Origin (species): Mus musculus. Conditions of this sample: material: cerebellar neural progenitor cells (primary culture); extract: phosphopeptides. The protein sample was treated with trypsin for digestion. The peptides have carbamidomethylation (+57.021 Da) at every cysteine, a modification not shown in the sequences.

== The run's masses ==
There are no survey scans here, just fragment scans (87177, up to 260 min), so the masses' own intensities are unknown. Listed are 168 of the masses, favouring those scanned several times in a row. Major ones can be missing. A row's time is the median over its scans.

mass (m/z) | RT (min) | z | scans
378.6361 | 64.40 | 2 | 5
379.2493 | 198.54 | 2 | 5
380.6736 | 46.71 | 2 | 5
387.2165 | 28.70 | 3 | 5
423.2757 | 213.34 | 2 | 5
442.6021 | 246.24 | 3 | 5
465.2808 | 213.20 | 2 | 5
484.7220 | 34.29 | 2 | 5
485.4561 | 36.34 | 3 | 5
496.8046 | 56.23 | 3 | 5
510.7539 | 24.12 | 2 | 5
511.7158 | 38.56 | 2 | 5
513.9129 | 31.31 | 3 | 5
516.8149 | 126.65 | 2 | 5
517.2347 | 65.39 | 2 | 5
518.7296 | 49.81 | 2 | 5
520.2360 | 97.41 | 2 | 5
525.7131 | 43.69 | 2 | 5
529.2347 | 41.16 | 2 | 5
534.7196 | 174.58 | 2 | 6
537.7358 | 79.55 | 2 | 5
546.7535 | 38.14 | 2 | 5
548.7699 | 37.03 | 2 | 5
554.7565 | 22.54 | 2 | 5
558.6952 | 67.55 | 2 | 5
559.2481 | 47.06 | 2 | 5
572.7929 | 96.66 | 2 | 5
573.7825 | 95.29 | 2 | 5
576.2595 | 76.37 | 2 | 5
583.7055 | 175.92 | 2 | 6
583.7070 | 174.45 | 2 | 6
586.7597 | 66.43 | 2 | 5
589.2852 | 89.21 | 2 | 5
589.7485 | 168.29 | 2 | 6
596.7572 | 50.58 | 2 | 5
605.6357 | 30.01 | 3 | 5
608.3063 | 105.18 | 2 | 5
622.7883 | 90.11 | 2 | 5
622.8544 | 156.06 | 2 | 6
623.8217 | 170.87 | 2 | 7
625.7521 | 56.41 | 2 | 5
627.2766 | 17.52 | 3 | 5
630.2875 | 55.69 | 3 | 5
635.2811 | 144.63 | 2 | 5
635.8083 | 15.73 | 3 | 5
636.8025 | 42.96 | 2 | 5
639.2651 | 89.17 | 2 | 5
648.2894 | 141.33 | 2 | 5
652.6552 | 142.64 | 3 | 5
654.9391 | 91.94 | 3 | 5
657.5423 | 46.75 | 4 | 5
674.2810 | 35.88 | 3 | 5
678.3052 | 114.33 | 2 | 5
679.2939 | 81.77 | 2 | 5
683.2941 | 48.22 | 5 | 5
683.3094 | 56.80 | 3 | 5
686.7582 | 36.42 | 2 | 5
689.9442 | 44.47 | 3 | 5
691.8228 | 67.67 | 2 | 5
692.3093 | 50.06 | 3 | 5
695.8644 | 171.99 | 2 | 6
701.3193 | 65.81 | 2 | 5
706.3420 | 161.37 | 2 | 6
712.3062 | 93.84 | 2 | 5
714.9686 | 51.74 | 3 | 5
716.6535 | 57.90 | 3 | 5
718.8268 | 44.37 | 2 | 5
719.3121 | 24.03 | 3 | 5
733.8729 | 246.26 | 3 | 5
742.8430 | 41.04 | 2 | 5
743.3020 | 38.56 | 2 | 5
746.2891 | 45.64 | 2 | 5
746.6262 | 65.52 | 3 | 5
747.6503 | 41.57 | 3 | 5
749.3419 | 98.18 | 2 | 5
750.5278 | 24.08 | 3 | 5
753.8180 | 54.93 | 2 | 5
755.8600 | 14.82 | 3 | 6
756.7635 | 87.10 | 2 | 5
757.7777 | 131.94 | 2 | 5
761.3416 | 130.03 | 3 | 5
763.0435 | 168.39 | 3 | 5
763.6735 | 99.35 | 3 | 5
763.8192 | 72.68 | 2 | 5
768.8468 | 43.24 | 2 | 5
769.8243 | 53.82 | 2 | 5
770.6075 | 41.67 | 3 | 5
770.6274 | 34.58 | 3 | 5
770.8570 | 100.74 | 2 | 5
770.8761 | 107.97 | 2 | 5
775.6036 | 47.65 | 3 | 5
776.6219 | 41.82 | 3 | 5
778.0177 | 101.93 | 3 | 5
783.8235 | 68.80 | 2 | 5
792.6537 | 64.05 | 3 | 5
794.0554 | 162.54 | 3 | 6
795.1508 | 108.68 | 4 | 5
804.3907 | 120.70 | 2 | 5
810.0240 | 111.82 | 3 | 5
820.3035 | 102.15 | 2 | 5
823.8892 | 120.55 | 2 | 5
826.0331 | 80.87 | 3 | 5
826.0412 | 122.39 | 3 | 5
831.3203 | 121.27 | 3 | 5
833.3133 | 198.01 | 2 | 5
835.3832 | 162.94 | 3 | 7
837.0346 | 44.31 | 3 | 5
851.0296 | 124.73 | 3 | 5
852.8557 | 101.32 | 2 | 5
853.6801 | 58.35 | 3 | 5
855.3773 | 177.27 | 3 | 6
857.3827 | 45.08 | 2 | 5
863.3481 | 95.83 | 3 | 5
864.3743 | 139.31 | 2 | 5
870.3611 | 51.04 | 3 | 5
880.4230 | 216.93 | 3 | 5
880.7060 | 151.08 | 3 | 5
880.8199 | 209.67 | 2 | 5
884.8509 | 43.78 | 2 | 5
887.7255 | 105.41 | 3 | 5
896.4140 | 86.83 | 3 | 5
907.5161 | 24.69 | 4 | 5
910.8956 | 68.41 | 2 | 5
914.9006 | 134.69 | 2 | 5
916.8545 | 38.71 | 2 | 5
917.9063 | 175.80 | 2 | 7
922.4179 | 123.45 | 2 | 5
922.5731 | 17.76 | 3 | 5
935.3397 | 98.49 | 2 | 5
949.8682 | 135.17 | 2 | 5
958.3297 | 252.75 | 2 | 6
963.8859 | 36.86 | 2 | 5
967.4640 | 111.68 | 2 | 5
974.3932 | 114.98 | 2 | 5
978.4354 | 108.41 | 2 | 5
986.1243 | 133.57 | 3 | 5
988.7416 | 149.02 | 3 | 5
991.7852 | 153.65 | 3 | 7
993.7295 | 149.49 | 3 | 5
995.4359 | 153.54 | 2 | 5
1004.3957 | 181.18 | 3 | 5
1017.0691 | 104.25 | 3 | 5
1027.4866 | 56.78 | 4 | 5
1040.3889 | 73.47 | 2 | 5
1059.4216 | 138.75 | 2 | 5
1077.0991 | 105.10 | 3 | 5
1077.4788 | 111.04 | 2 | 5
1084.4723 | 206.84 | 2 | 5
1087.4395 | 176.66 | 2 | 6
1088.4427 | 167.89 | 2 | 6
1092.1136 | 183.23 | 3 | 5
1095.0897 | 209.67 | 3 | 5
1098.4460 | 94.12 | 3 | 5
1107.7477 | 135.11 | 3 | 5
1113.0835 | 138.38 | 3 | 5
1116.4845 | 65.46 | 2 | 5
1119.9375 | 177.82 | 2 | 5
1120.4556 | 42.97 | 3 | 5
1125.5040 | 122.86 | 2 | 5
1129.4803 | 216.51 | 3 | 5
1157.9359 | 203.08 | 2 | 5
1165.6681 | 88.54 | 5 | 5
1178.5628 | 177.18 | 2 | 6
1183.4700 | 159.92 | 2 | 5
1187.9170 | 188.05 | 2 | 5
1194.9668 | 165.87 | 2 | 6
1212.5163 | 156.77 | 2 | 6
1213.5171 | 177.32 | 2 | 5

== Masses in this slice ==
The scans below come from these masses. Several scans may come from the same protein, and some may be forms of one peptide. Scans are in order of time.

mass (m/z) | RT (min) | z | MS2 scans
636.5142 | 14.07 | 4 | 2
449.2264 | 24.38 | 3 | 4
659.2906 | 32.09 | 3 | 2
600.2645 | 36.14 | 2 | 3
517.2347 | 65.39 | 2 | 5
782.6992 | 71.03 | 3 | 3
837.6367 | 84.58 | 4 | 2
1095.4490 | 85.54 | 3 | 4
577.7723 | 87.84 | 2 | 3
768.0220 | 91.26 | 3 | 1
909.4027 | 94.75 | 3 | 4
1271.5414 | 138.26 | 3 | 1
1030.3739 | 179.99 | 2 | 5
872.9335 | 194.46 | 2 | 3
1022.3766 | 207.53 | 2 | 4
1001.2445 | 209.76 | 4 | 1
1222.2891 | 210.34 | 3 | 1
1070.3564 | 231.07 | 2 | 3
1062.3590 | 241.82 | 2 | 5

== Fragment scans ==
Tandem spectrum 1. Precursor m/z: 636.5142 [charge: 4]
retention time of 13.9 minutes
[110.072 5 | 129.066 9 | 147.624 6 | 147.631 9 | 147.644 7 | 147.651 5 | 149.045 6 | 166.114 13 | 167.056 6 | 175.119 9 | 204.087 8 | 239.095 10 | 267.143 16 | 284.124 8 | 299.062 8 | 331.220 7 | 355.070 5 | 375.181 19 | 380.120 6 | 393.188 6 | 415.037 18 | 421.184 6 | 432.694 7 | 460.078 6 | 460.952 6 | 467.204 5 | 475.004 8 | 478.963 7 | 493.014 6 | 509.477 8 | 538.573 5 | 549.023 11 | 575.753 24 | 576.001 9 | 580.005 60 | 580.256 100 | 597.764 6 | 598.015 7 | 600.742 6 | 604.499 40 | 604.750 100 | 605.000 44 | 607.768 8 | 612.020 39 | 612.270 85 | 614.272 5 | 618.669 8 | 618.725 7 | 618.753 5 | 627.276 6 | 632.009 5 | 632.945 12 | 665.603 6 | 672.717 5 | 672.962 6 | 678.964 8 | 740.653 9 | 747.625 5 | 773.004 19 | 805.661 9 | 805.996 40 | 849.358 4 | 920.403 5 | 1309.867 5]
Proposed sequence: GAPADHGPEGS[+79.9663]GGERHSDTDSDRR
Estimated confidence: possible, 50%
Next best: GAPADHGPEGSGGERHS[+79.9663]DTDSDRR, possible, 40%
Too few site-determining ions to place the modification firmly.
Explained peaks, taking the likeliest candidate: immonium H 110.072; b(2) 129.066; y(2) 2+ 166.114; y(1) 175.119; y(4) 2+ 267.143; y(2) 331.220; y(6) 2+ 375.181; y(7) 2+ 432.694; y(8)-H2O 2+ 467.204; y(22) 4+ 604.499; y(22) 4+ M+1 604.750; y(22) 4+ M+2 605.000; precursor-H3PO4 4+ 612.020; precursor-H3PO4 4+ M+1 612.270; y(10)-NH3 2+ 614.272; precursor-H2O 4+ 632.009; y(18) 3+ 665.603; y(22) 3+ 805.661; y(17)-H3PO4 2+ 920.403

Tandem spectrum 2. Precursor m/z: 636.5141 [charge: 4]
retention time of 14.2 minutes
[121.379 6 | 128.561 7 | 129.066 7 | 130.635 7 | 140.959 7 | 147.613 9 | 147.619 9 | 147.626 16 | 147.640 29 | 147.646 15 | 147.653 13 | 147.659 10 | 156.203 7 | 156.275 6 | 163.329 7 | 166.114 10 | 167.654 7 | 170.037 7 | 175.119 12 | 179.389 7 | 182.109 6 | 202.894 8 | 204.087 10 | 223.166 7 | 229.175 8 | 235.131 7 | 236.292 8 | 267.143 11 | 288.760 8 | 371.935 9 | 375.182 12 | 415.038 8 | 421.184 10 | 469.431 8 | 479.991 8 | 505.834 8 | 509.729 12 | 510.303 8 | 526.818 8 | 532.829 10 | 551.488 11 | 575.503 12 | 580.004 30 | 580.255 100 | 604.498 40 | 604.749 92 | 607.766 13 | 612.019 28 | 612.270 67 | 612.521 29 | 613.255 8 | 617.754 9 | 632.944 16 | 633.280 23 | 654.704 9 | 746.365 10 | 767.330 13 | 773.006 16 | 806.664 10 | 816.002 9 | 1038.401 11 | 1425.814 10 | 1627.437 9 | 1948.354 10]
Proposed sequence: GAPADHGPEGS[+79.9663]GGERHSDTDSDRR
Estimated confidence: possible, 40%
Next best: GAPADHGPEGSGGERHS[+79.9663]DTDSDRR, unlikely, 15%
Too few site-determining ions to place the modification firmly.
Explained peaks, taking the likeliest candidate: b(2) 129.066; y(2) 2+ 166.114; y(1) 175.119; y(4) 2+ 267.143; y(6) 2+ 375.182; y(22) 4+ 604.498; y(22) 4+ M+1 604.749; precursor-H3PO4 4+ 612.019; precursor-H3PO4 4+ M+1 612.270; precursor-H3PO4 4+ M+2 612.521

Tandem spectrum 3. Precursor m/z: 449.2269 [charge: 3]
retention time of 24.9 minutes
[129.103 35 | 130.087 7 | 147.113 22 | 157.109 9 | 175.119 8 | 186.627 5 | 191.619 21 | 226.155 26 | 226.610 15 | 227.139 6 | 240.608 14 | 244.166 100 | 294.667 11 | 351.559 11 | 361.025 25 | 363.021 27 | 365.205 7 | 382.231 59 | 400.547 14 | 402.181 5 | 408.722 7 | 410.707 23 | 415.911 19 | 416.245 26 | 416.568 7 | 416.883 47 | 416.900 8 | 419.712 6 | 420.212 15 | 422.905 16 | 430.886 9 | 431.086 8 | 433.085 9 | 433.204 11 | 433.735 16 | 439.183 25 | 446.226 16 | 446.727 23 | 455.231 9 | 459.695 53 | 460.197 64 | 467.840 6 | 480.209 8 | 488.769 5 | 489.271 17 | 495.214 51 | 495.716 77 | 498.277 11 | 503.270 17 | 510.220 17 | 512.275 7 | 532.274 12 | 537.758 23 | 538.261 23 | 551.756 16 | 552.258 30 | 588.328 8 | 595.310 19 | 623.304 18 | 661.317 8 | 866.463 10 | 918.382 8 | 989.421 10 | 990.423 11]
Proposed sequence: RRS[+79.9663]PPEDAIPK
Estimated confidence: confident, 99%
Next best: none
Explained peaks: y(1)-H2O 129.103; y(1)-NH3 130.087; y(1) 147.113; b(2) 2+ 157.109; b(3)-H3PO4 2+ 191.619; y(2)-H2O 226.155; y(2)-NH3 227.139; b(3) 2+ 240.608; y(2) 244.166; b(3)-H3PO4 382.231; b(6) 2+ 402.181; b(7)-H3PO4 2+ 410.707; precursor-H3PO4 3+ 416.568; precursor-H3PO4 3+ M+1 416.900; y(8) 2+ 433.735; internal PPED 439.183; b(8)-H3PO4 2+ 446.226; b(7) 2+ 459.695; b(3) 480.209; b(8) 2+ 495.214; internal PPEDA 510.220; b(9) 2+ 551.756; internal PPEDAI 623.304; y(8) 866.463; b(7) 918.382; b(8) 989.421; b(8) M+1 990.423

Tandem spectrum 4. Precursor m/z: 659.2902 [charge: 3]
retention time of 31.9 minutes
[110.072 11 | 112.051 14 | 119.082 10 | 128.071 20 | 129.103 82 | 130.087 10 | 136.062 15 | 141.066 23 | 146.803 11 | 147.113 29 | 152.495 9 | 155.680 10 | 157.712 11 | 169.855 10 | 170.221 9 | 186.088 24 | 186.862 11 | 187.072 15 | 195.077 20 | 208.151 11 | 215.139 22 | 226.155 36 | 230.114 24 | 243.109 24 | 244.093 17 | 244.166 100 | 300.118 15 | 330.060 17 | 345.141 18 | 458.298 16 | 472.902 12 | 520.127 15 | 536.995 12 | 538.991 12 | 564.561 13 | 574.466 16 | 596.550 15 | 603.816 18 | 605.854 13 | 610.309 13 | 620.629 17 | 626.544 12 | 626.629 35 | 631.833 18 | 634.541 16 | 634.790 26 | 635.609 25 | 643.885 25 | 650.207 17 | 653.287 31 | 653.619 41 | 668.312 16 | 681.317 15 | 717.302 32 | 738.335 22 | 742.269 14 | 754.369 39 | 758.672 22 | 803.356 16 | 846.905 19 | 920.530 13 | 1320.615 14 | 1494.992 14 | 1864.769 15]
Proposed sequence: not identified

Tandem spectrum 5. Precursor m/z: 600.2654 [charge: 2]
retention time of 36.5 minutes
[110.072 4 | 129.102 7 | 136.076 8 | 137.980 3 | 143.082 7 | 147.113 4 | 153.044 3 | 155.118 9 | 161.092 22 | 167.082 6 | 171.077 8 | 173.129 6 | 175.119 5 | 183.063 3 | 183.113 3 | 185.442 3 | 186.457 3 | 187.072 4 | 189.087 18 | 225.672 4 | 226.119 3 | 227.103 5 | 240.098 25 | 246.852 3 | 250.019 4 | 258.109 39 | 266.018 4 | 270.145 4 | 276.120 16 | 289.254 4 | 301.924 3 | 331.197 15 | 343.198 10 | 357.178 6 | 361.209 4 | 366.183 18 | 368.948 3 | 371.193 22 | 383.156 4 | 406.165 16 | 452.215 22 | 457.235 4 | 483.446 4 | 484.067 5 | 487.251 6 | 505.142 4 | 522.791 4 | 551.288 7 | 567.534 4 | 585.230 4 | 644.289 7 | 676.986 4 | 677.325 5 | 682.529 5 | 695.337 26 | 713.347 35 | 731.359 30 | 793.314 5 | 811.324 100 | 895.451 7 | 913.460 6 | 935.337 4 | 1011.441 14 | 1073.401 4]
Proposed sequence: TSSLPESS[+79.9663]PSK
Estimated confidence: likely, 75%
Next best: TSSLPES[+79.9663]SPSK, unlikely, 25%
Too few site-determining ions to place the modification firmly.
Explained peaks, taking the likeliest candidate: y(1)-H2O 129.102; y(1) 147.113; a(2) 161.092; b(2)-H2O 171.077; b(2) 189.087; internal PE 227.103; b(3)-H2O 258.109; b(3) 276.120; y(3) 331.197; y(7)-H3PO4 2+ 357.178; b(4)-H2O 371.193; y(7) 2+ 406.165; y(9)-H3PO4 2+ 457.235; y(5)-H3PO4 487.251; y(5) 585.230; y(7)-H3PO4 713.347; y(7)-H2O 793.314; y(7) 811.324; y(9)-H3PO4 913.460; y(9) 1011.441

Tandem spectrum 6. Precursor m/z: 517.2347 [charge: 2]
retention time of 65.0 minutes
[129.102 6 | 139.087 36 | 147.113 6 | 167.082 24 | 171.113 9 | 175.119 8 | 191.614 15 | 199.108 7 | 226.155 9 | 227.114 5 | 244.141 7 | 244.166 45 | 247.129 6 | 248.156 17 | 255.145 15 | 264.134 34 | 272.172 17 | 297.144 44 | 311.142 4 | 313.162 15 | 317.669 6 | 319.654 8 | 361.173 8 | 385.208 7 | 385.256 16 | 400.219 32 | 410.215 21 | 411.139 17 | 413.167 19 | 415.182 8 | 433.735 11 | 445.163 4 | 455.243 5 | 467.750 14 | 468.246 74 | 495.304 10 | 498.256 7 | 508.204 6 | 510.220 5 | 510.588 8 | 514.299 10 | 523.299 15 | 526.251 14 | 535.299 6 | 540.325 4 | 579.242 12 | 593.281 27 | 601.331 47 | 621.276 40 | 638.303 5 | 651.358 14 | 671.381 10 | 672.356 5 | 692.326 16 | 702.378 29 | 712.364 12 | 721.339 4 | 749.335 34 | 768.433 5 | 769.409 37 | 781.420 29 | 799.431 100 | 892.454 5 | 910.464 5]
Against scan 3, this peptide measures about 312.20 Da lighter. Recurring here: that scan's y(1), y(2) and y(8) 2+.
Proposed sequence: S[+79.9663]PPEDAIPK
Estimated confidence: confident, 99%
Next best: none
Explained peaks: y(1)-H2O 129.102; y(1) 147.113; b(2)-H3PO4 167.082; y(2)-H2O 226.155; y(2) 244.166; b(3)-H3PO4 264.134; y(7) 2+ 385.208; internal PEDA 413.167; y(8) 2+ 433.735; precursor-H3PO4 2+ 468.246; b(5)-H3PO4 508.204; internal PPEDA 510.220; internal PEDAI 526.251; b(6)-H3PO4 579.242; y(6) 672.356; b(7)-H3PO4 692.326; y(7) 769.409

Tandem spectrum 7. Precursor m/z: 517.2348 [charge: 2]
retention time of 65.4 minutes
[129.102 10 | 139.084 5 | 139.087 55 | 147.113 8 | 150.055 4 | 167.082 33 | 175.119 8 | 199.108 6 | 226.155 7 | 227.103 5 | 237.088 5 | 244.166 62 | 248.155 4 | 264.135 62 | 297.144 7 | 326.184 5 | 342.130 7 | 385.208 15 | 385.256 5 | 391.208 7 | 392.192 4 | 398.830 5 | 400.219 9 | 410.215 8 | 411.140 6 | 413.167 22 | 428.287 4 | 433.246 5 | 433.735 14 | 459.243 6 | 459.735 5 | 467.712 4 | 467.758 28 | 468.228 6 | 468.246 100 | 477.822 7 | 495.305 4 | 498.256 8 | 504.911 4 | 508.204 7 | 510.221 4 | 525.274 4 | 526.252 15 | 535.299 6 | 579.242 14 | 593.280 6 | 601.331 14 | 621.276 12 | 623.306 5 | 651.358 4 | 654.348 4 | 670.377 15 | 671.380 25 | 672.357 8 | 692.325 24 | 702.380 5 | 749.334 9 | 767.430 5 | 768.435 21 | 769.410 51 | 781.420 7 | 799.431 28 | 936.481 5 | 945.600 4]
Same precursor as scan 6 and at about the same time. The peaks in common include scan 6's y(1), y(2), y(6), y(7), y(7) 2+ and y(8) 2+.
Proposed sequence: S[+79.9663]PPEDAIPK
Estimated confidence: confident, 99%
Next best: none
Explained peaks: y(1)-H2O 129.102; y(1) 147.113; b(2)-H3PO4 167.082; internal PE-CO 199.108; y(2)-H2O 226.155; internal PE 227.103; y(2) 244.166; b(3)-H3PO4 264.135; internal PED 342.130; y(7) 2+ 385.208; internal PEDA 413.167; y(4) 428.287; y(8) 2+ 433.735; precursor-H3PO4 2+ 468.246; b(5)-H3PO4 508.204; internal PPEDA 510.221; internal PEDAI 526.252; b(6)-H3PO4 579.242; internal PPEDAI 623.306; y(6)-H2O 654.348; y(6) 672.357; b(7)-H3PO4 692.325; y(7) 769.410

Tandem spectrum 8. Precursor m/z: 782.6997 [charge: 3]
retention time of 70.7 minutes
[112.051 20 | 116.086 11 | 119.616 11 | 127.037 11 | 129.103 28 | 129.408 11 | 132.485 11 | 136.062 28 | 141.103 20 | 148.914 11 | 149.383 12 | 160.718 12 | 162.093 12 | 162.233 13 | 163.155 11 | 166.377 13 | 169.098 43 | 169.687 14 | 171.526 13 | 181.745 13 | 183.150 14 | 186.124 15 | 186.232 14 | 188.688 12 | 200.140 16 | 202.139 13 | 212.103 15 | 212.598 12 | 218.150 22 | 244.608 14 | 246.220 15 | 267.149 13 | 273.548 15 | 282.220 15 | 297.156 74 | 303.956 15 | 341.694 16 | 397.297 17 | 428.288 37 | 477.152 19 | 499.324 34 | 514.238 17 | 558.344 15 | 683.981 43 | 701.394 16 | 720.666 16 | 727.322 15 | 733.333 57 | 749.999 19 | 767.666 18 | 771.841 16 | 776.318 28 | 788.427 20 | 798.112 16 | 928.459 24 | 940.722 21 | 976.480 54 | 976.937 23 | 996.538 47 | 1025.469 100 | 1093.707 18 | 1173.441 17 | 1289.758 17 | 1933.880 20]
Proposed sequence: PAQPPNAGESPHS[+79.9663]PGVEDAPIAK
Estimated confidence: possible, 50%
Next best: PAQPPNAGES[+79.9663]PHSPGVEDAPIAK, possible, 40%
Too few site-determining ions to place the modification firmly.
Explained peaks, taking the likeliest candidate: y(1)-H2O 129.103; a(2) 141.103; b(2) 169.098; y(2)-H2O 200.140; y(2) 218.150; b(3) 297.156; y(4) 428.288; y(5) 499.324; y(20) 3+ 683.981; y(20)-H3PO4 2+ 976.480; y(19) 2+ 976.937; y(10) 996.538; y(20) 2+ 1025.469

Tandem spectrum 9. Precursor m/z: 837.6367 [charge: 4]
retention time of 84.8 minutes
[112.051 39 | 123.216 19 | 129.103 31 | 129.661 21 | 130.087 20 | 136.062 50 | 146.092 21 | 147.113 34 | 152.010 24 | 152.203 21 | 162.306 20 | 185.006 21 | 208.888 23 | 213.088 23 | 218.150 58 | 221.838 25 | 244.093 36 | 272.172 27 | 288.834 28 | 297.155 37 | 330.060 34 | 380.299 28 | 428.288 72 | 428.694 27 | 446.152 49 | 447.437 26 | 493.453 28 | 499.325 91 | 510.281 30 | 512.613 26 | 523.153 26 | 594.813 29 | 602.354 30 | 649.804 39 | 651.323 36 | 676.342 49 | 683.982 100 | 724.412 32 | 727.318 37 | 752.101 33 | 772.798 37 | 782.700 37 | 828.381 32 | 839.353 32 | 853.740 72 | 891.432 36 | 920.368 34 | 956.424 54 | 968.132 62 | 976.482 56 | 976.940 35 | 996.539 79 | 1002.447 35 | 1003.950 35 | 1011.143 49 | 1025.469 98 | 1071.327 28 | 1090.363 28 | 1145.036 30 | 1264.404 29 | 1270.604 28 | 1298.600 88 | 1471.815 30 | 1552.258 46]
Proposed sequence: SDNEETLGRPAQPPNAGES[+79.9663]PHSPGVEDAPIAK
Estimated confidence: possible, 50%
Next best: SDNEETLGRPAQPPNAGESPHS[+79.9663]PGVEDAPIAK, unlikely, 35%
Too few site-determining ions to place the modification firmly.
Explained peaks, taking the likeliest candidate: y(1)-H2O 129.103; y(1)-NH3 130.087; y(1) 147.113; y(2) 218.150; internal NE 244.093; internal PAQ 297.155; y(4) 428.288; b(4) 446.152; y(5) 499.325; b(12) 2+ 649.804; y(20) 3+ 683.982; y(23) 3+ 782.700; y(25) 3+ 853.740; y(26) 3+ 891.432; y(28) 3+ 968.132; y(20)-H3PO4 2+ 976.482; y(19) 2+ 976.940; y(10) 996.539; b(9) 1002.447; y(29) 3+ 1011.143; y(20) 2+ 1025.469; a(12) 1270.604; b(12) 1298.600

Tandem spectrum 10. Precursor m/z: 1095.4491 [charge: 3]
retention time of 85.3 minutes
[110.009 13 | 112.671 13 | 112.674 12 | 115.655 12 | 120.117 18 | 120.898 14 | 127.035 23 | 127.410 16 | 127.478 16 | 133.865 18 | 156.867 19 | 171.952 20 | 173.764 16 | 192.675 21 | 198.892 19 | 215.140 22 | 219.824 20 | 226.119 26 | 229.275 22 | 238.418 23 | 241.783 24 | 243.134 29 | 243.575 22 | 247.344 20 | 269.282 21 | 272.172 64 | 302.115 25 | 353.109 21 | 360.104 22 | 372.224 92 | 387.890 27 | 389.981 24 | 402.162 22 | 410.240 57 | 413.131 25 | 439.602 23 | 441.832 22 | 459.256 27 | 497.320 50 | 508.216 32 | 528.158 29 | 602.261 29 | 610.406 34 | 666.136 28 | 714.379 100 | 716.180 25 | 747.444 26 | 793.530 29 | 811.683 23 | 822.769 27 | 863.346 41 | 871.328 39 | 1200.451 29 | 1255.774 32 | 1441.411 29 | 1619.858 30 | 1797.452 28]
Proposed sequence: ELVGDTGSQEGDNEQPSGSET[+79.9663]EEDPSASPQK
Estimated confidence: unlikely, 30%
Next best: ELVGDTGSQEGDNEQPSGS[+79.9663]ETEEDPSASPQK, unlikely, 20%; ELVGDTGSQEGDNEQPS[+79.9663]GSETEEDPSASPQK, unlikely, 10%
Too few site-determining ions to place the modification firmly.
Explained peaks, taking the likeliest candidate: a(2) 215.140; b(2) 243.134; y(3) 372.224; y(4) 459.256; y(7) 714.379; y(16) 2+ 863.346

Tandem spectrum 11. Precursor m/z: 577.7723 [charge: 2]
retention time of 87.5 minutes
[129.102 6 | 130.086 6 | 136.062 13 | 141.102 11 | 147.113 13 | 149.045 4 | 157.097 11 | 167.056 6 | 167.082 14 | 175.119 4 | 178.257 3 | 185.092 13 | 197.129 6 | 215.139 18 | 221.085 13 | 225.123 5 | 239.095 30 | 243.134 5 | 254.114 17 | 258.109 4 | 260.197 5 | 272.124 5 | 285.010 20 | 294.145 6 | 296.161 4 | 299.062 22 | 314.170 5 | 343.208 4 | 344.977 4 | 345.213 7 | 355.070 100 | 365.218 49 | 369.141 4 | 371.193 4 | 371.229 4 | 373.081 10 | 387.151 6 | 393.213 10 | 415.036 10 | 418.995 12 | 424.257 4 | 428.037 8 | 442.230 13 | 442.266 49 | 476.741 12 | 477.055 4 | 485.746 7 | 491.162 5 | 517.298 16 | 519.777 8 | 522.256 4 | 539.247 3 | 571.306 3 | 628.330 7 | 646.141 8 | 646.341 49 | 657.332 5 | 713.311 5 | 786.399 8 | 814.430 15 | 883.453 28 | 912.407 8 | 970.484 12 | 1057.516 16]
Proposed sequence: ELS[+79.9663]VEEQIK
Estimated confidence: confident, 99%
Next best: none
Explained peaks: y(1)-H2O 129.102; y(1)-NH3 130.086; y(1) 147.113; a(2) 215.139; b(2)-H2O 225.123; b(2) 243.134; y(2) 260.197; y(3)-NH3 371.229; y(4) 517.298; y(5)-H2O 628.330; y(5) 646.341; y(7)-H3PO4 814.430; y(7) 912.407

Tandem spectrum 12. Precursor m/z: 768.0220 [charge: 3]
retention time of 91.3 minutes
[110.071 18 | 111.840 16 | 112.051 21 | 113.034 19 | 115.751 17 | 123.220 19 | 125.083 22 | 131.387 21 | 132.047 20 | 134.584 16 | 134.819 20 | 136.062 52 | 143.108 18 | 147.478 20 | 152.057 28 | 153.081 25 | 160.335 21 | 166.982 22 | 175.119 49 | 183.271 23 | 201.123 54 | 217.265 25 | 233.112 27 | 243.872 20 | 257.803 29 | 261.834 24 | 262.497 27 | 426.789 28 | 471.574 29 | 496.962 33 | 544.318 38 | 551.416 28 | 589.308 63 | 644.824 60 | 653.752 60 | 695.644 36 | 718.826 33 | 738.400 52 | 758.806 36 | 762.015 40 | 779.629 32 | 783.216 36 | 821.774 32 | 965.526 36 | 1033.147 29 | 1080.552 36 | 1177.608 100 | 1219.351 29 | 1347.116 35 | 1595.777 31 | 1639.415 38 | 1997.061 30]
Proposed sequence: QSLS[+79.9663]SADNLEPDVQGHQVAAR
Estimated confidence: unlikely, 35%
Next best: QSLSS[+79.9663]ADNLEPDVQGHQVAAR, unlikely, 30%; QS[+79.9663]LSSADNLEPDVQGHQVAAR, unlikely, 25%
Too few site-determining ions to place the modification firmly.
Explained peaks, taking the likeliest candidate: immonium H 110.071; y(1) 175.119; y(5) 544.318; y(11) 2+ 589.308; y(12)-H2O 2+ 644.824; y(7) 738.400; precursor-H2O 3+ 762.015; y(9) 965.526; y(10) 1080.552; y(11) 1177.608

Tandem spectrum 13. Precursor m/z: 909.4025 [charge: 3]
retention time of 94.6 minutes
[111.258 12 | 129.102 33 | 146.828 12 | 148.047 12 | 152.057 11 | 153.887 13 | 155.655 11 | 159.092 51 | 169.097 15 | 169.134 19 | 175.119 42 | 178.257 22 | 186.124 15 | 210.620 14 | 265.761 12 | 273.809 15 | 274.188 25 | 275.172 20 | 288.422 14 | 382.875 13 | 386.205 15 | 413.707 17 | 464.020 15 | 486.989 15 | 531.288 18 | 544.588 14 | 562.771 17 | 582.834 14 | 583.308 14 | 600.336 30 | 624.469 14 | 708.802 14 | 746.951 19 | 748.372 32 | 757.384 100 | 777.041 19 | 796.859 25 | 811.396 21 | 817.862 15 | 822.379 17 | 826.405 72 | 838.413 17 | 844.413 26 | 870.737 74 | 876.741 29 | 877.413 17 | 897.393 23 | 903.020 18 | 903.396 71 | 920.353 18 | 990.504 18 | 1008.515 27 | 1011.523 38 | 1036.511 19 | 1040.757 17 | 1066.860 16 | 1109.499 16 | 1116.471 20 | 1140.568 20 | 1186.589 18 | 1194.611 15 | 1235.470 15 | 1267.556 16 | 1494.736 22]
Proposed sequence: ETS[+79.9663]PTRGEPVPAWEGKS[+79.9663]PEQEVR
Estimated confidence: likely, 65%
Next best: ET[+79.9663]SPTRGEPVPAWEGKS[+79.9663]PEQEVR, unlikely, 15%; ETSPT[+79.9663]RGEPVPAWEGKS[+79.9663]PEQEVR, unlikely, 10%
Too few site-determining ions to place the modification firmly.
Explained peaks, taking the likeliest candidate: immonium W 159.092; internal PA 169.097; y(1) 175.119; internal GK 186.124; y(2) 274.188; y(3)-NH3 386.205; y(7)-H3PO4 2+ 413.707; y(4) 531.288; y(6) 757.384; y(20) 3+ 777.041; y(13) 2+ 796.859; y(7)-H3PO4 826.405; precursor-H3PO4 3+ 876.741; precursor-H2O 3+ 903.396; b(8)-H2O 920.353; y(9)-H3PO4 1011.523; b(10)-H3PO4 1036.511; y(9) 1109.499; b(10)-H2O 1116.471; y(10)-H3PO4 1140.568; y(13)-H3PO4 1494.736

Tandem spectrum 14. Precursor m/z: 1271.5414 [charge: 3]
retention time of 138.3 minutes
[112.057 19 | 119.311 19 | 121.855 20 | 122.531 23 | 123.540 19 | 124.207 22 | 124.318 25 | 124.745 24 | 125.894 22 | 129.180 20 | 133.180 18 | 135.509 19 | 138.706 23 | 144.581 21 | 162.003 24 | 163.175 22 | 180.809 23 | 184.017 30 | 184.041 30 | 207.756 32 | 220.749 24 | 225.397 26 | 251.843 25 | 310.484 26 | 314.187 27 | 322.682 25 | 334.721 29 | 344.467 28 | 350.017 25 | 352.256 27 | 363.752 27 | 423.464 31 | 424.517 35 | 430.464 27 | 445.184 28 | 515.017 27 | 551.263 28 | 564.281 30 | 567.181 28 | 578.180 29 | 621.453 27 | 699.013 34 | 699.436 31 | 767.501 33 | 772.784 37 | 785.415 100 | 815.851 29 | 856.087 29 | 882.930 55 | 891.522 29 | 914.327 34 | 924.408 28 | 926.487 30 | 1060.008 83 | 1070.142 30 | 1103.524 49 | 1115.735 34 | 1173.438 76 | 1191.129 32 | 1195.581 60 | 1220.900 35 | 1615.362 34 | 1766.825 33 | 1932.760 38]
Proposed sequence: VADS[+79.9663]SSFDEDSSDALSPEQPASHESQGSVPSPLESR at M+1
Estimated confidence: unlikely, 15%
Next best: VADSS[+79.9663]SFDEDSSDALSPEQPASHESQGSVPSPLESR at M+1, unlikely, 15%; VADSSS[+79.9663]FDEDSSDALSPEQPASHESQGSVPSPLESR at M+1, unlikely, 15%; VADSSSFDEDS[+79.9663]SDALSPEQPASHESQGSVPSPLESR at M+1, unlikely, 10%
Too few site-determining ions to place the modification firmly.
Explained peaks, taking the likeliest candidate: y(7) 785.415; y(17) 2+ 882.930; y(20) 2+ 1060.008; y(21) 2+ 1103.524; y(23) 2+ 1195.581

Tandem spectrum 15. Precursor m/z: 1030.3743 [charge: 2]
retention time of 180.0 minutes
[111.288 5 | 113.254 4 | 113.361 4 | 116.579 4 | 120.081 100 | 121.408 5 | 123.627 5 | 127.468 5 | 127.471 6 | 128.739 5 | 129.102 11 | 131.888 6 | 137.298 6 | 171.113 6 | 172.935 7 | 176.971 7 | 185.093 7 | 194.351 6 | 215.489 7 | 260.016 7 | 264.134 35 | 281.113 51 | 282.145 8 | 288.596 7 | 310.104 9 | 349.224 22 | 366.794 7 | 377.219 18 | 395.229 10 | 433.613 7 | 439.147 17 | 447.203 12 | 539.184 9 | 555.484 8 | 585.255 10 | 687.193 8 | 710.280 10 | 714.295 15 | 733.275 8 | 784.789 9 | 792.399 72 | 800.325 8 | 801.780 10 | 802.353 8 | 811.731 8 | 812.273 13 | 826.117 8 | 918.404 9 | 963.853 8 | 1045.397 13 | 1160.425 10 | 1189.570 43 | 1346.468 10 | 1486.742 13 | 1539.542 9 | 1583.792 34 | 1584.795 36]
Proposed sequence: KEES[+79.9663]EESEDDM[+15.9949]GFGLFD
Estimated confidence: probable, 90%
Next best: none
Explained peaks: immonium F 120.081; y(2) 281.113; b(5)-H3PO4 585.255; b(6)-H3PO4 714.295; b(14)-H3PO4 2+ 784.789; y(7) 802.353; b(6) 812.273; b(16) 2+ 963.853; b(9)-H3PO4 1045.397; b(10)-H3PO4 1160.425

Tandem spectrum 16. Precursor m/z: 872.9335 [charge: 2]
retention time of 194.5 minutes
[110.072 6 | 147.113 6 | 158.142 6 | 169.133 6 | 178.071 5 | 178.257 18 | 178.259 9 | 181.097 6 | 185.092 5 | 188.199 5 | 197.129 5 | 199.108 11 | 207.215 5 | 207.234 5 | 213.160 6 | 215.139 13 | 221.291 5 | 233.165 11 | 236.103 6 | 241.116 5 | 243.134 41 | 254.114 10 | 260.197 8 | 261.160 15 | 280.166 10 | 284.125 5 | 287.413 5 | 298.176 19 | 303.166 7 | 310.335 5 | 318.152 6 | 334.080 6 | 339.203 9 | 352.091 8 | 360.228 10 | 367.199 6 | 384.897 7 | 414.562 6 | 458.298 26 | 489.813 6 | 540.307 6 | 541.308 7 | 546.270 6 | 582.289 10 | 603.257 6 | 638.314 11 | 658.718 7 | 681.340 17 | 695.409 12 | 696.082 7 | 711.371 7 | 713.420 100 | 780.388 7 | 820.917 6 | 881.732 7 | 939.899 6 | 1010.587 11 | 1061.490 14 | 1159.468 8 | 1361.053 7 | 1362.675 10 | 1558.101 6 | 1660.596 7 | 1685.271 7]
Proposed sequence: LFVLLPEQS[+79.9663]PGSYSK
Estimated confidence: likely, 70%
Next best: none
Explained peaks: y(1) 147.113; a(2) 233.165; b(2) 261.160; b(3) 360.228; y(6) 638.314; y(10)-H3PO4 1061.490; y(10) 1159.468

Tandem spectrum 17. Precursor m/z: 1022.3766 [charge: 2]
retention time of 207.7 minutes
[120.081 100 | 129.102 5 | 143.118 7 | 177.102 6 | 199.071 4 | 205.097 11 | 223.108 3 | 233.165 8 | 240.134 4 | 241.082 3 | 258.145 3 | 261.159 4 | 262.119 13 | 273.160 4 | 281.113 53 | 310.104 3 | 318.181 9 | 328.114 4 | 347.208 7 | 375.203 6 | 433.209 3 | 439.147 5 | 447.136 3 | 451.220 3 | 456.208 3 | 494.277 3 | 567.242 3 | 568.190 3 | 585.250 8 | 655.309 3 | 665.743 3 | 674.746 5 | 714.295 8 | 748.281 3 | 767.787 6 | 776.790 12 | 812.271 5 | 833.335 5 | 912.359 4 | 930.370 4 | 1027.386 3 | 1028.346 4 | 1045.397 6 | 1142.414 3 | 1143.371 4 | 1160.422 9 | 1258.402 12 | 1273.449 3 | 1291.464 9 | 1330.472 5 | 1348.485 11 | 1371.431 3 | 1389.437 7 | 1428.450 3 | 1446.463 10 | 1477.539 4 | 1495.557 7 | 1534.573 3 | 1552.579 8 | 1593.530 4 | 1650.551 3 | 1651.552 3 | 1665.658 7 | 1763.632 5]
Proposed sequence: KEES[+79.9663]EESEDDMGFGLFD
Estimated confidence: confident, 99%
Next best: none
Explained peaks: immonium F 120.081; internal GF-CO 177.102; internal GF 205.097; internal LF-CO 233.165; b(2)-H2O 240.134; b(2) 258.145; internal LF 261.159; internal GFG 262.119; y(2) 281.113; internal FGL 318.181; internal GFGL 375.203; y(4)-H2O 433.209; internal SEDD 447.136; y(4) 451.220; b(4)-H3PO4 456.208; b(5)-H3PO4 585.250; y(6) 655.309; b(12)-H3PO4 2+ 674.746; b(6)-H3PO4 714.295; b(13)-H3PO4 2+ 748.281; b(14)-H3PO4 2+ 776.790; b(6) 812.271; b(15)-H3PO4 2+ 833.335; b(8)-H3PO4 930.370; b(8) 1028.346; b(9)-H3PO4 1045.397; b(9) 1143.371; b(10)-H3PO4 1160.422; b(10) 1258.402; b(11)-H3PO4 1291.464; b(12)-H3PO4 1348.485; b(11)-H2O 1371.431; b(11) 1389.437; b(12)-H2O 1428.450; b(12) 1446.463; b(13)-H3PO4 1495.557; b(14)-H3PO4 1552.579; b(13) 1593.530; b(14) 1650.551; b(14) M+1 1651.552; b(15)-H3PO4 1665.658; b(15) 1763.632

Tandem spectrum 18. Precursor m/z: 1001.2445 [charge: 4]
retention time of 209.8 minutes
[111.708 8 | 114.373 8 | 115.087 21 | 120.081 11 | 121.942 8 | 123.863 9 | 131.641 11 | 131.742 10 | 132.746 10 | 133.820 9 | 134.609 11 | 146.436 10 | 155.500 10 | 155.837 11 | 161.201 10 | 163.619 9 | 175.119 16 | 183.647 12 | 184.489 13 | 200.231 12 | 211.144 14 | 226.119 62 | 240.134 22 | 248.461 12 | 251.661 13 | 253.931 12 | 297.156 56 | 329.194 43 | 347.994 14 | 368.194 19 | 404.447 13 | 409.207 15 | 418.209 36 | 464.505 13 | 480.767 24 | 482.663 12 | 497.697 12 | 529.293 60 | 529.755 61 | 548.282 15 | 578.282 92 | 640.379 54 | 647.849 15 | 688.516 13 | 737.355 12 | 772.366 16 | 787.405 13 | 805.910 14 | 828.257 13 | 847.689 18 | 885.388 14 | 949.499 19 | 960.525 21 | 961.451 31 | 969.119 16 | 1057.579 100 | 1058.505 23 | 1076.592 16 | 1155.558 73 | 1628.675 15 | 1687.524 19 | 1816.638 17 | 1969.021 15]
Proposed sequence: EKS[+79.9663]PPAAAAYGPPLTPQPSPLSELPQAAPPPGS[+79.9663]PTLPGR
Estimated confidence: possible, 60%
Next best: none
Explained peaks: y(1) 175.119; internal PL 211.144; internal PQ 226.119; b(2)-H2O 240.134; internal PQA 297.156; y(3) 329.194; internal PQAA 368.194; y(10)-H3PO4 2+ 480.767; y(11)-H3PO4 2+ 529.293; y(10) 2+ 529.755; y(11) 2+ 578.282; y(6) 640.379; b(9)-H2O 885.388; y(10)-H3PO4 960.525; y(9) 961.451; y(11)-H3PO4 1057.579; y(10) 1058.505; y(11) 1155.558

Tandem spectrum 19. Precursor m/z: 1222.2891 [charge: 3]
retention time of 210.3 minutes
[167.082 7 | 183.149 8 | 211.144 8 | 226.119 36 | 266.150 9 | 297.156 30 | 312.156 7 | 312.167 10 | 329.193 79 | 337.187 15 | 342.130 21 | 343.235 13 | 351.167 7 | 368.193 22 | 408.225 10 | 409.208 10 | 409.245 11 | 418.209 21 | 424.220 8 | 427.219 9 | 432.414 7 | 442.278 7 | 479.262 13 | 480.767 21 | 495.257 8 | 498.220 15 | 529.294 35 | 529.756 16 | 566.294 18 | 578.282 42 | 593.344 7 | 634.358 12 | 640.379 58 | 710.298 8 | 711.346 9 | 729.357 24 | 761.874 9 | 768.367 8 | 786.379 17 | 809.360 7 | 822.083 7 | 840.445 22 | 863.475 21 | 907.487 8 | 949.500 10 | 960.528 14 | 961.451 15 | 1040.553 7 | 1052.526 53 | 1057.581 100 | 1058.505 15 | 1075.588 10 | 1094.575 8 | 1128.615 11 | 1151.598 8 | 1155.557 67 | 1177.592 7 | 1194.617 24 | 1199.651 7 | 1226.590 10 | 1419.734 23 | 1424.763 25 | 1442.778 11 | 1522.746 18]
Proposed sequence: SPPAAAAYGPPLTPQPSPLSELPQAAPPPGS[+79.9663]PTLPGR
Estimated confidence: probable, 90%
Next best: none
Explained peaks: b(2)-H2O 167.082; internal PL-CO 183.149; internal PL 211.144; internal PQ 226.119; internal PPA 266.150; internal PQA 297.156; y(3)-NH3 312.167; y(3) 329.193; internal PPAA 337.187; internal PQAA 368.193; internal PPAAA 408.225; internal PPLT 409.245; b(5) 424.220; internal PLSE 427.219; y(4) 442.278; internal PPAAAA 479.262; y(10)-H3PO4 2+ 480.767; b(6) 495.257; y(11)-H3PO4 2+ 529.294; y(10) 2+ 529.756; b(7) 566.294; y(11) 2+ 578.282; internal PPLTPQ 634.358; y(6) 640.379; b(8)-H2O 711.346; b(8) 729.357; y(15) 2+ 761.874; b(9)-H2O 768.367; b(9) 786.379; y(9)-H3PO4 863.475; y(10)-H3PO4 960.528; y(9) 961.451; y(11)-H3PO4 1057.581; y(10) 1058.505; y(12)-H3PO4 1128.615; y(11) 1155.557; b(13) 1194.617; y(13)-H3PO4 1199.651; y(12) 1226.590; b(15) 1419.734; y(15)-H3PO4 1424.763; y(15) 1522.746

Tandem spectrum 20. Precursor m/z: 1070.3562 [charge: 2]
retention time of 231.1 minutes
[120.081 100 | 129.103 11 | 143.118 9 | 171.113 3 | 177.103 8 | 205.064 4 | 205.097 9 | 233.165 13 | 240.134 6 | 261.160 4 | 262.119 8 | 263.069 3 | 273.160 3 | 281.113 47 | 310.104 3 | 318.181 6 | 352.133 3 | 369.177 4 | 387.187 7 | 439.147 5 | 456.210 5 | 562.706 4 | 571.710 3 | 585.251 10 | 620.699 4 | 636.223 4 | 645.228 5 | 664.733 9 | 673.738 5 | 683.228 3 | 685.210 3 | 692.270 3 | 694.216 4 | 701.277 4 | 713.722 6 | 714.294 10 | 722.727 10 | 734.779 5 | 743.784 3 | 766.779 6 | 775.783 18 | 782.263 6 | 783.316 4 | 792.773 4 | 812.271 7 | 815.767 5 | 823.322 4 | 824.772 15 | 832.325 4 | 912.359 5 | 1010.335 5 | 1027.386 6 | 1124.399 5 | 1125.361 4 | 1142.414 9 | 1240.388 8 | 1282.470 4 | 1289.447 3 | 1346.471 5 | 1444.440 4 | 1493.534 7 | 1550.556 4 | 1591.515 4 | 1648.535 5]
Proposed sequence: KEES[+79.9663]EES[+79.9663]EDDM[+15.9949]GFGLFD
Estimated confidence: confident, 99%
Next best: none
Explained peaks: immonium F 120.081; internal GL-CO 143.118; internal GL 171.113; internal GF-CO 177.103; internal M[+15.9949]G 205.064; internal GF 205.097; internal LF-CO 233.165; b(2)-H2O 240.134; internal LF 261.160; internal GFG 262.119; internal DM[+15.9949] 263.069; y(2) 281.113; internal FGL 318.181; internal M[+15.9949]GF 352.133; b(3)-H2O 369.177; b(3) 387.187; b(4)-H3PO4 456.210; b(5)-H3PO4 585.251; b(10)-H3PO4 2+ 620.699; b(5) 683.228; b(11)-H3PO4 2+ 694.216; b(6)-H3PO4 714.294; b(12)-H3PO4 2+ 722.727; b(6) 812.271; b(14)-H3PO4 2+ 824.772; b(8)-H3PO4 1010.335; b(9)-H3PO4 1125.361; b(10)-H3PO4 1240.388; b(12)-H3PO4 1444.440; b(13)-H3PO4 1591.515; b(14)-H3PO4 1648.535

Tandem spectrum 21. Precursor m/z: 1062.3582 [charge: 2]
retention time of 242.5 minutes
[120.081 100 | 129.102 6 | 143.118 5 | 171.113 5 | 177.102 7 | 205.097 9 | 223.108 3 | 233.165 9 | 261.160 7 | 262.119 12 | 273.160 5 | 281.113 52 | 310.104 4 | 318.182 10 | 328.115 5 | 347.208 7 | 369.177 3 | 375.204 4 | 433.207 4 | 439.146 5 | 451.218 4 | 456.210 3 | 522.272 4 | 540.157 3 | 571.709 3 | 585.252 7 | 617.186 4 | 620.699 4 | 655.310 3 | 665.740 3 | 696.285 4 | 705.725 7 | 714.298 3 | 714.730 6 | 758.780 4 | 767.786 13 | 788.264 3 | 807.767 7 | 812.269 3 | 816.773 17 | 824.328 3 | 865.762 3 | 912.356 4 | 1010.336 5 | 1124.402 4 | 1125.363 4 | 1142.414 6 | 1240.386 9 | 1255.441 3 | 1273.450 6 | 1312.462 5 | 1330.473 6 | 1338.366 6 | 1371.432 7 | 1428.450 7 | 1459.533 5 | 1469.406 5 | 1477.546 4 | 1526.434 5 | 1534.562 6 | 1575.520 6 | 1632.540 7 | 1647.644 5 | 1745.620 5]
Relative to scan 17, the neutral mass is about 79.96 Da heavier. Shared peaks include scan 17's b(6), y(2), y(4) and y(6). Shifted by that mass: scan 17's b(10) to 1338.366, b(11) to 1469.406, b(12) to 1526.434.
Proposed sequence: KEES[+79.9663]EES[+79.9663]EDDMGFGLFD
Estimated confidence: confident, 99%
Next best: none
Explained peaks: immonium F 120.081; internal GL-CO 143.118; internal GL 171.113; internal GF-CO 177.102; internal GF 205.097; internal LF-CO 233.165; internal LF 261.160; internal GFG 262.119; y(2) 281.113; internal FGL 318.182; b(3)-H2O 369.177; internal GFGL 375.204; y(4)-H2O 433.207; y(4) 451.218; b(4)-H3PO4 456.210; b(5)-H3PO4 585.252; b(10)-H3PO4 2+ 620.699; y(6) 655.310; b(6)-H3PO4 714.298; b(12)-H3PO4 2+ 714.730; b(13)-H3PO4 2+ 788.264; b(6) 812.269; b(14)-H3PO4 2+ 816.773; b(14) 2+ 865.762; b(8)-H3PO4 1010.336; b(9)-H3PO4 1125.363; b(10)-H3PO4 1240.386; b(10) 1338.366; b(11)-H3PO4 1371.432; b(12)-H3PO4 1428.450; b(11) 1469.406; b(12) 1526.434; b(13)-H3PO4 1575.520; b(14)-H3PO4 1632.540; b(15)-H3PO4 1745.620

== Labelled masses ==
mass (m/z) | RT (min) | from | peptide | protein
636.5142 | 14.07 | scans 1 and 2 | GAPADHGPEGS[+79.9663]GGERHSDTDSDRR (site uncertain) | Sec62
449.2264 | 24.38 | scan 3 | RRS[+79.9663]PPEDAIPK | Rcc1
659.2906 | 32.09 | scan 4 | unlabelled | -
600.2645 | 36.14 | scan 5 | TSSLPESS[+79.9663]PSK (site uncertain) | Lima1
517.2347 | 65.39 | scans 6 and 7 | S[+79.9663]PPEDAIPK | Rcc1
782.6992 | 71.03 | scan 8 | PAQPPNAGESPHS[+79.9663]PGVEDAPIAK (site uncertain) | Lima1
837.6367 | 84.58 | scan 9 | SDNEETLGRPAQPPNAGES[+79.9663]PHSPGVEDAPIAK (site uncertain) | Lima1
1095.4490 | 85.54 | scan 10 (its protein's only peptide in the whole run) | ELVGDTGSQEGDNEQPSGSET[+79.9663]EEDPSASPQK (only a guess) | Smim13, if the peptide is right (rests on one peptide)
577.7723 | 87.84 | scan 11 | ELS[+79.9663]VEEQIK | Lima1
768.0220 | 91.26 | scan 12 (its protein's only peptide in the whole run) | QSLS[+79.9663]SADNLEPDVQGHQVAAR (site uncertain) | Arfgef2 (rests on one peptide)
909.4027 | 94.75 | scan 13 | ETS[+79.9663]PTRGEPVPAWEGKS[+79.9663]PEQEVR (site uncertain) | Map1a
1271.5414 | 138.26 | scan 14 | VADS[+79.9663]SSFDEDSSDALSPEQPASHESQGSVPSPLESR at M+1 (only a guess) | Mrtfa, if the peptide is right
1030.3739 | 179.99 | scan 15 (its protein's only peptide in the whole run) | KEES[+79.9663]EESEDDM[+15.9949]GFGLFD | Rplp1 (rests on one peptide)
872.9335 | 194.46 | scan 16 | LFVLLPEQS[+79.9663]PGSYSK (uncertain) | Usp47, if the peptide is right
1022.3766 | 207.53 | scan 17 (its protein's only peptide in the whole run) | KEES[+79.9663]EESEDDMGFGLFD | Rplp1 (rests on one peptide)
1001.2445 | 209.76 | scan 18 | EKS[+79.9663]PPAAAAYGPPLTPQPSPLSELPQAAPPPGS[+79.9663]PTLPGR (uncertain) | Mrtfa, if the peptide is right
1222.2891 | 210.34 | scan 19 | SPPAAAAYGPPLTPQPSPLSELPQAAPPPGS[+79.9663]PTLPGR | Mrtfa
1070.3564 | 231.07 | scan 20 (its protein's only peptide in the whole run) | KEES[+79.9663]EES[+79.9663]EDDM[+15.9949]GFGLFD | Rplp1 (rests on one peptide)
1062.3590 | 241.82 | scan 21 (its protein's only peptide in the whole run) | KEES[+79.9663]EES[+79.9663]EDDMGFGLFD | Rplp1 (rests on one peptide)

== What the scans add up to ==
- Scans 3, 6 and 7: 2 peptides of Regulator of chromosome condensation (Rcc1, Q8VE37). These scans cover residues 9-19 of its 421 residues.
- Scans 5, 8, 9 and 11: 4 peptides of LIM domain and actin-binding protein 1 (Lima1, Q9ERG0). These scans cover residues 365-375, 467-498 and 733-741 of its 753 residues.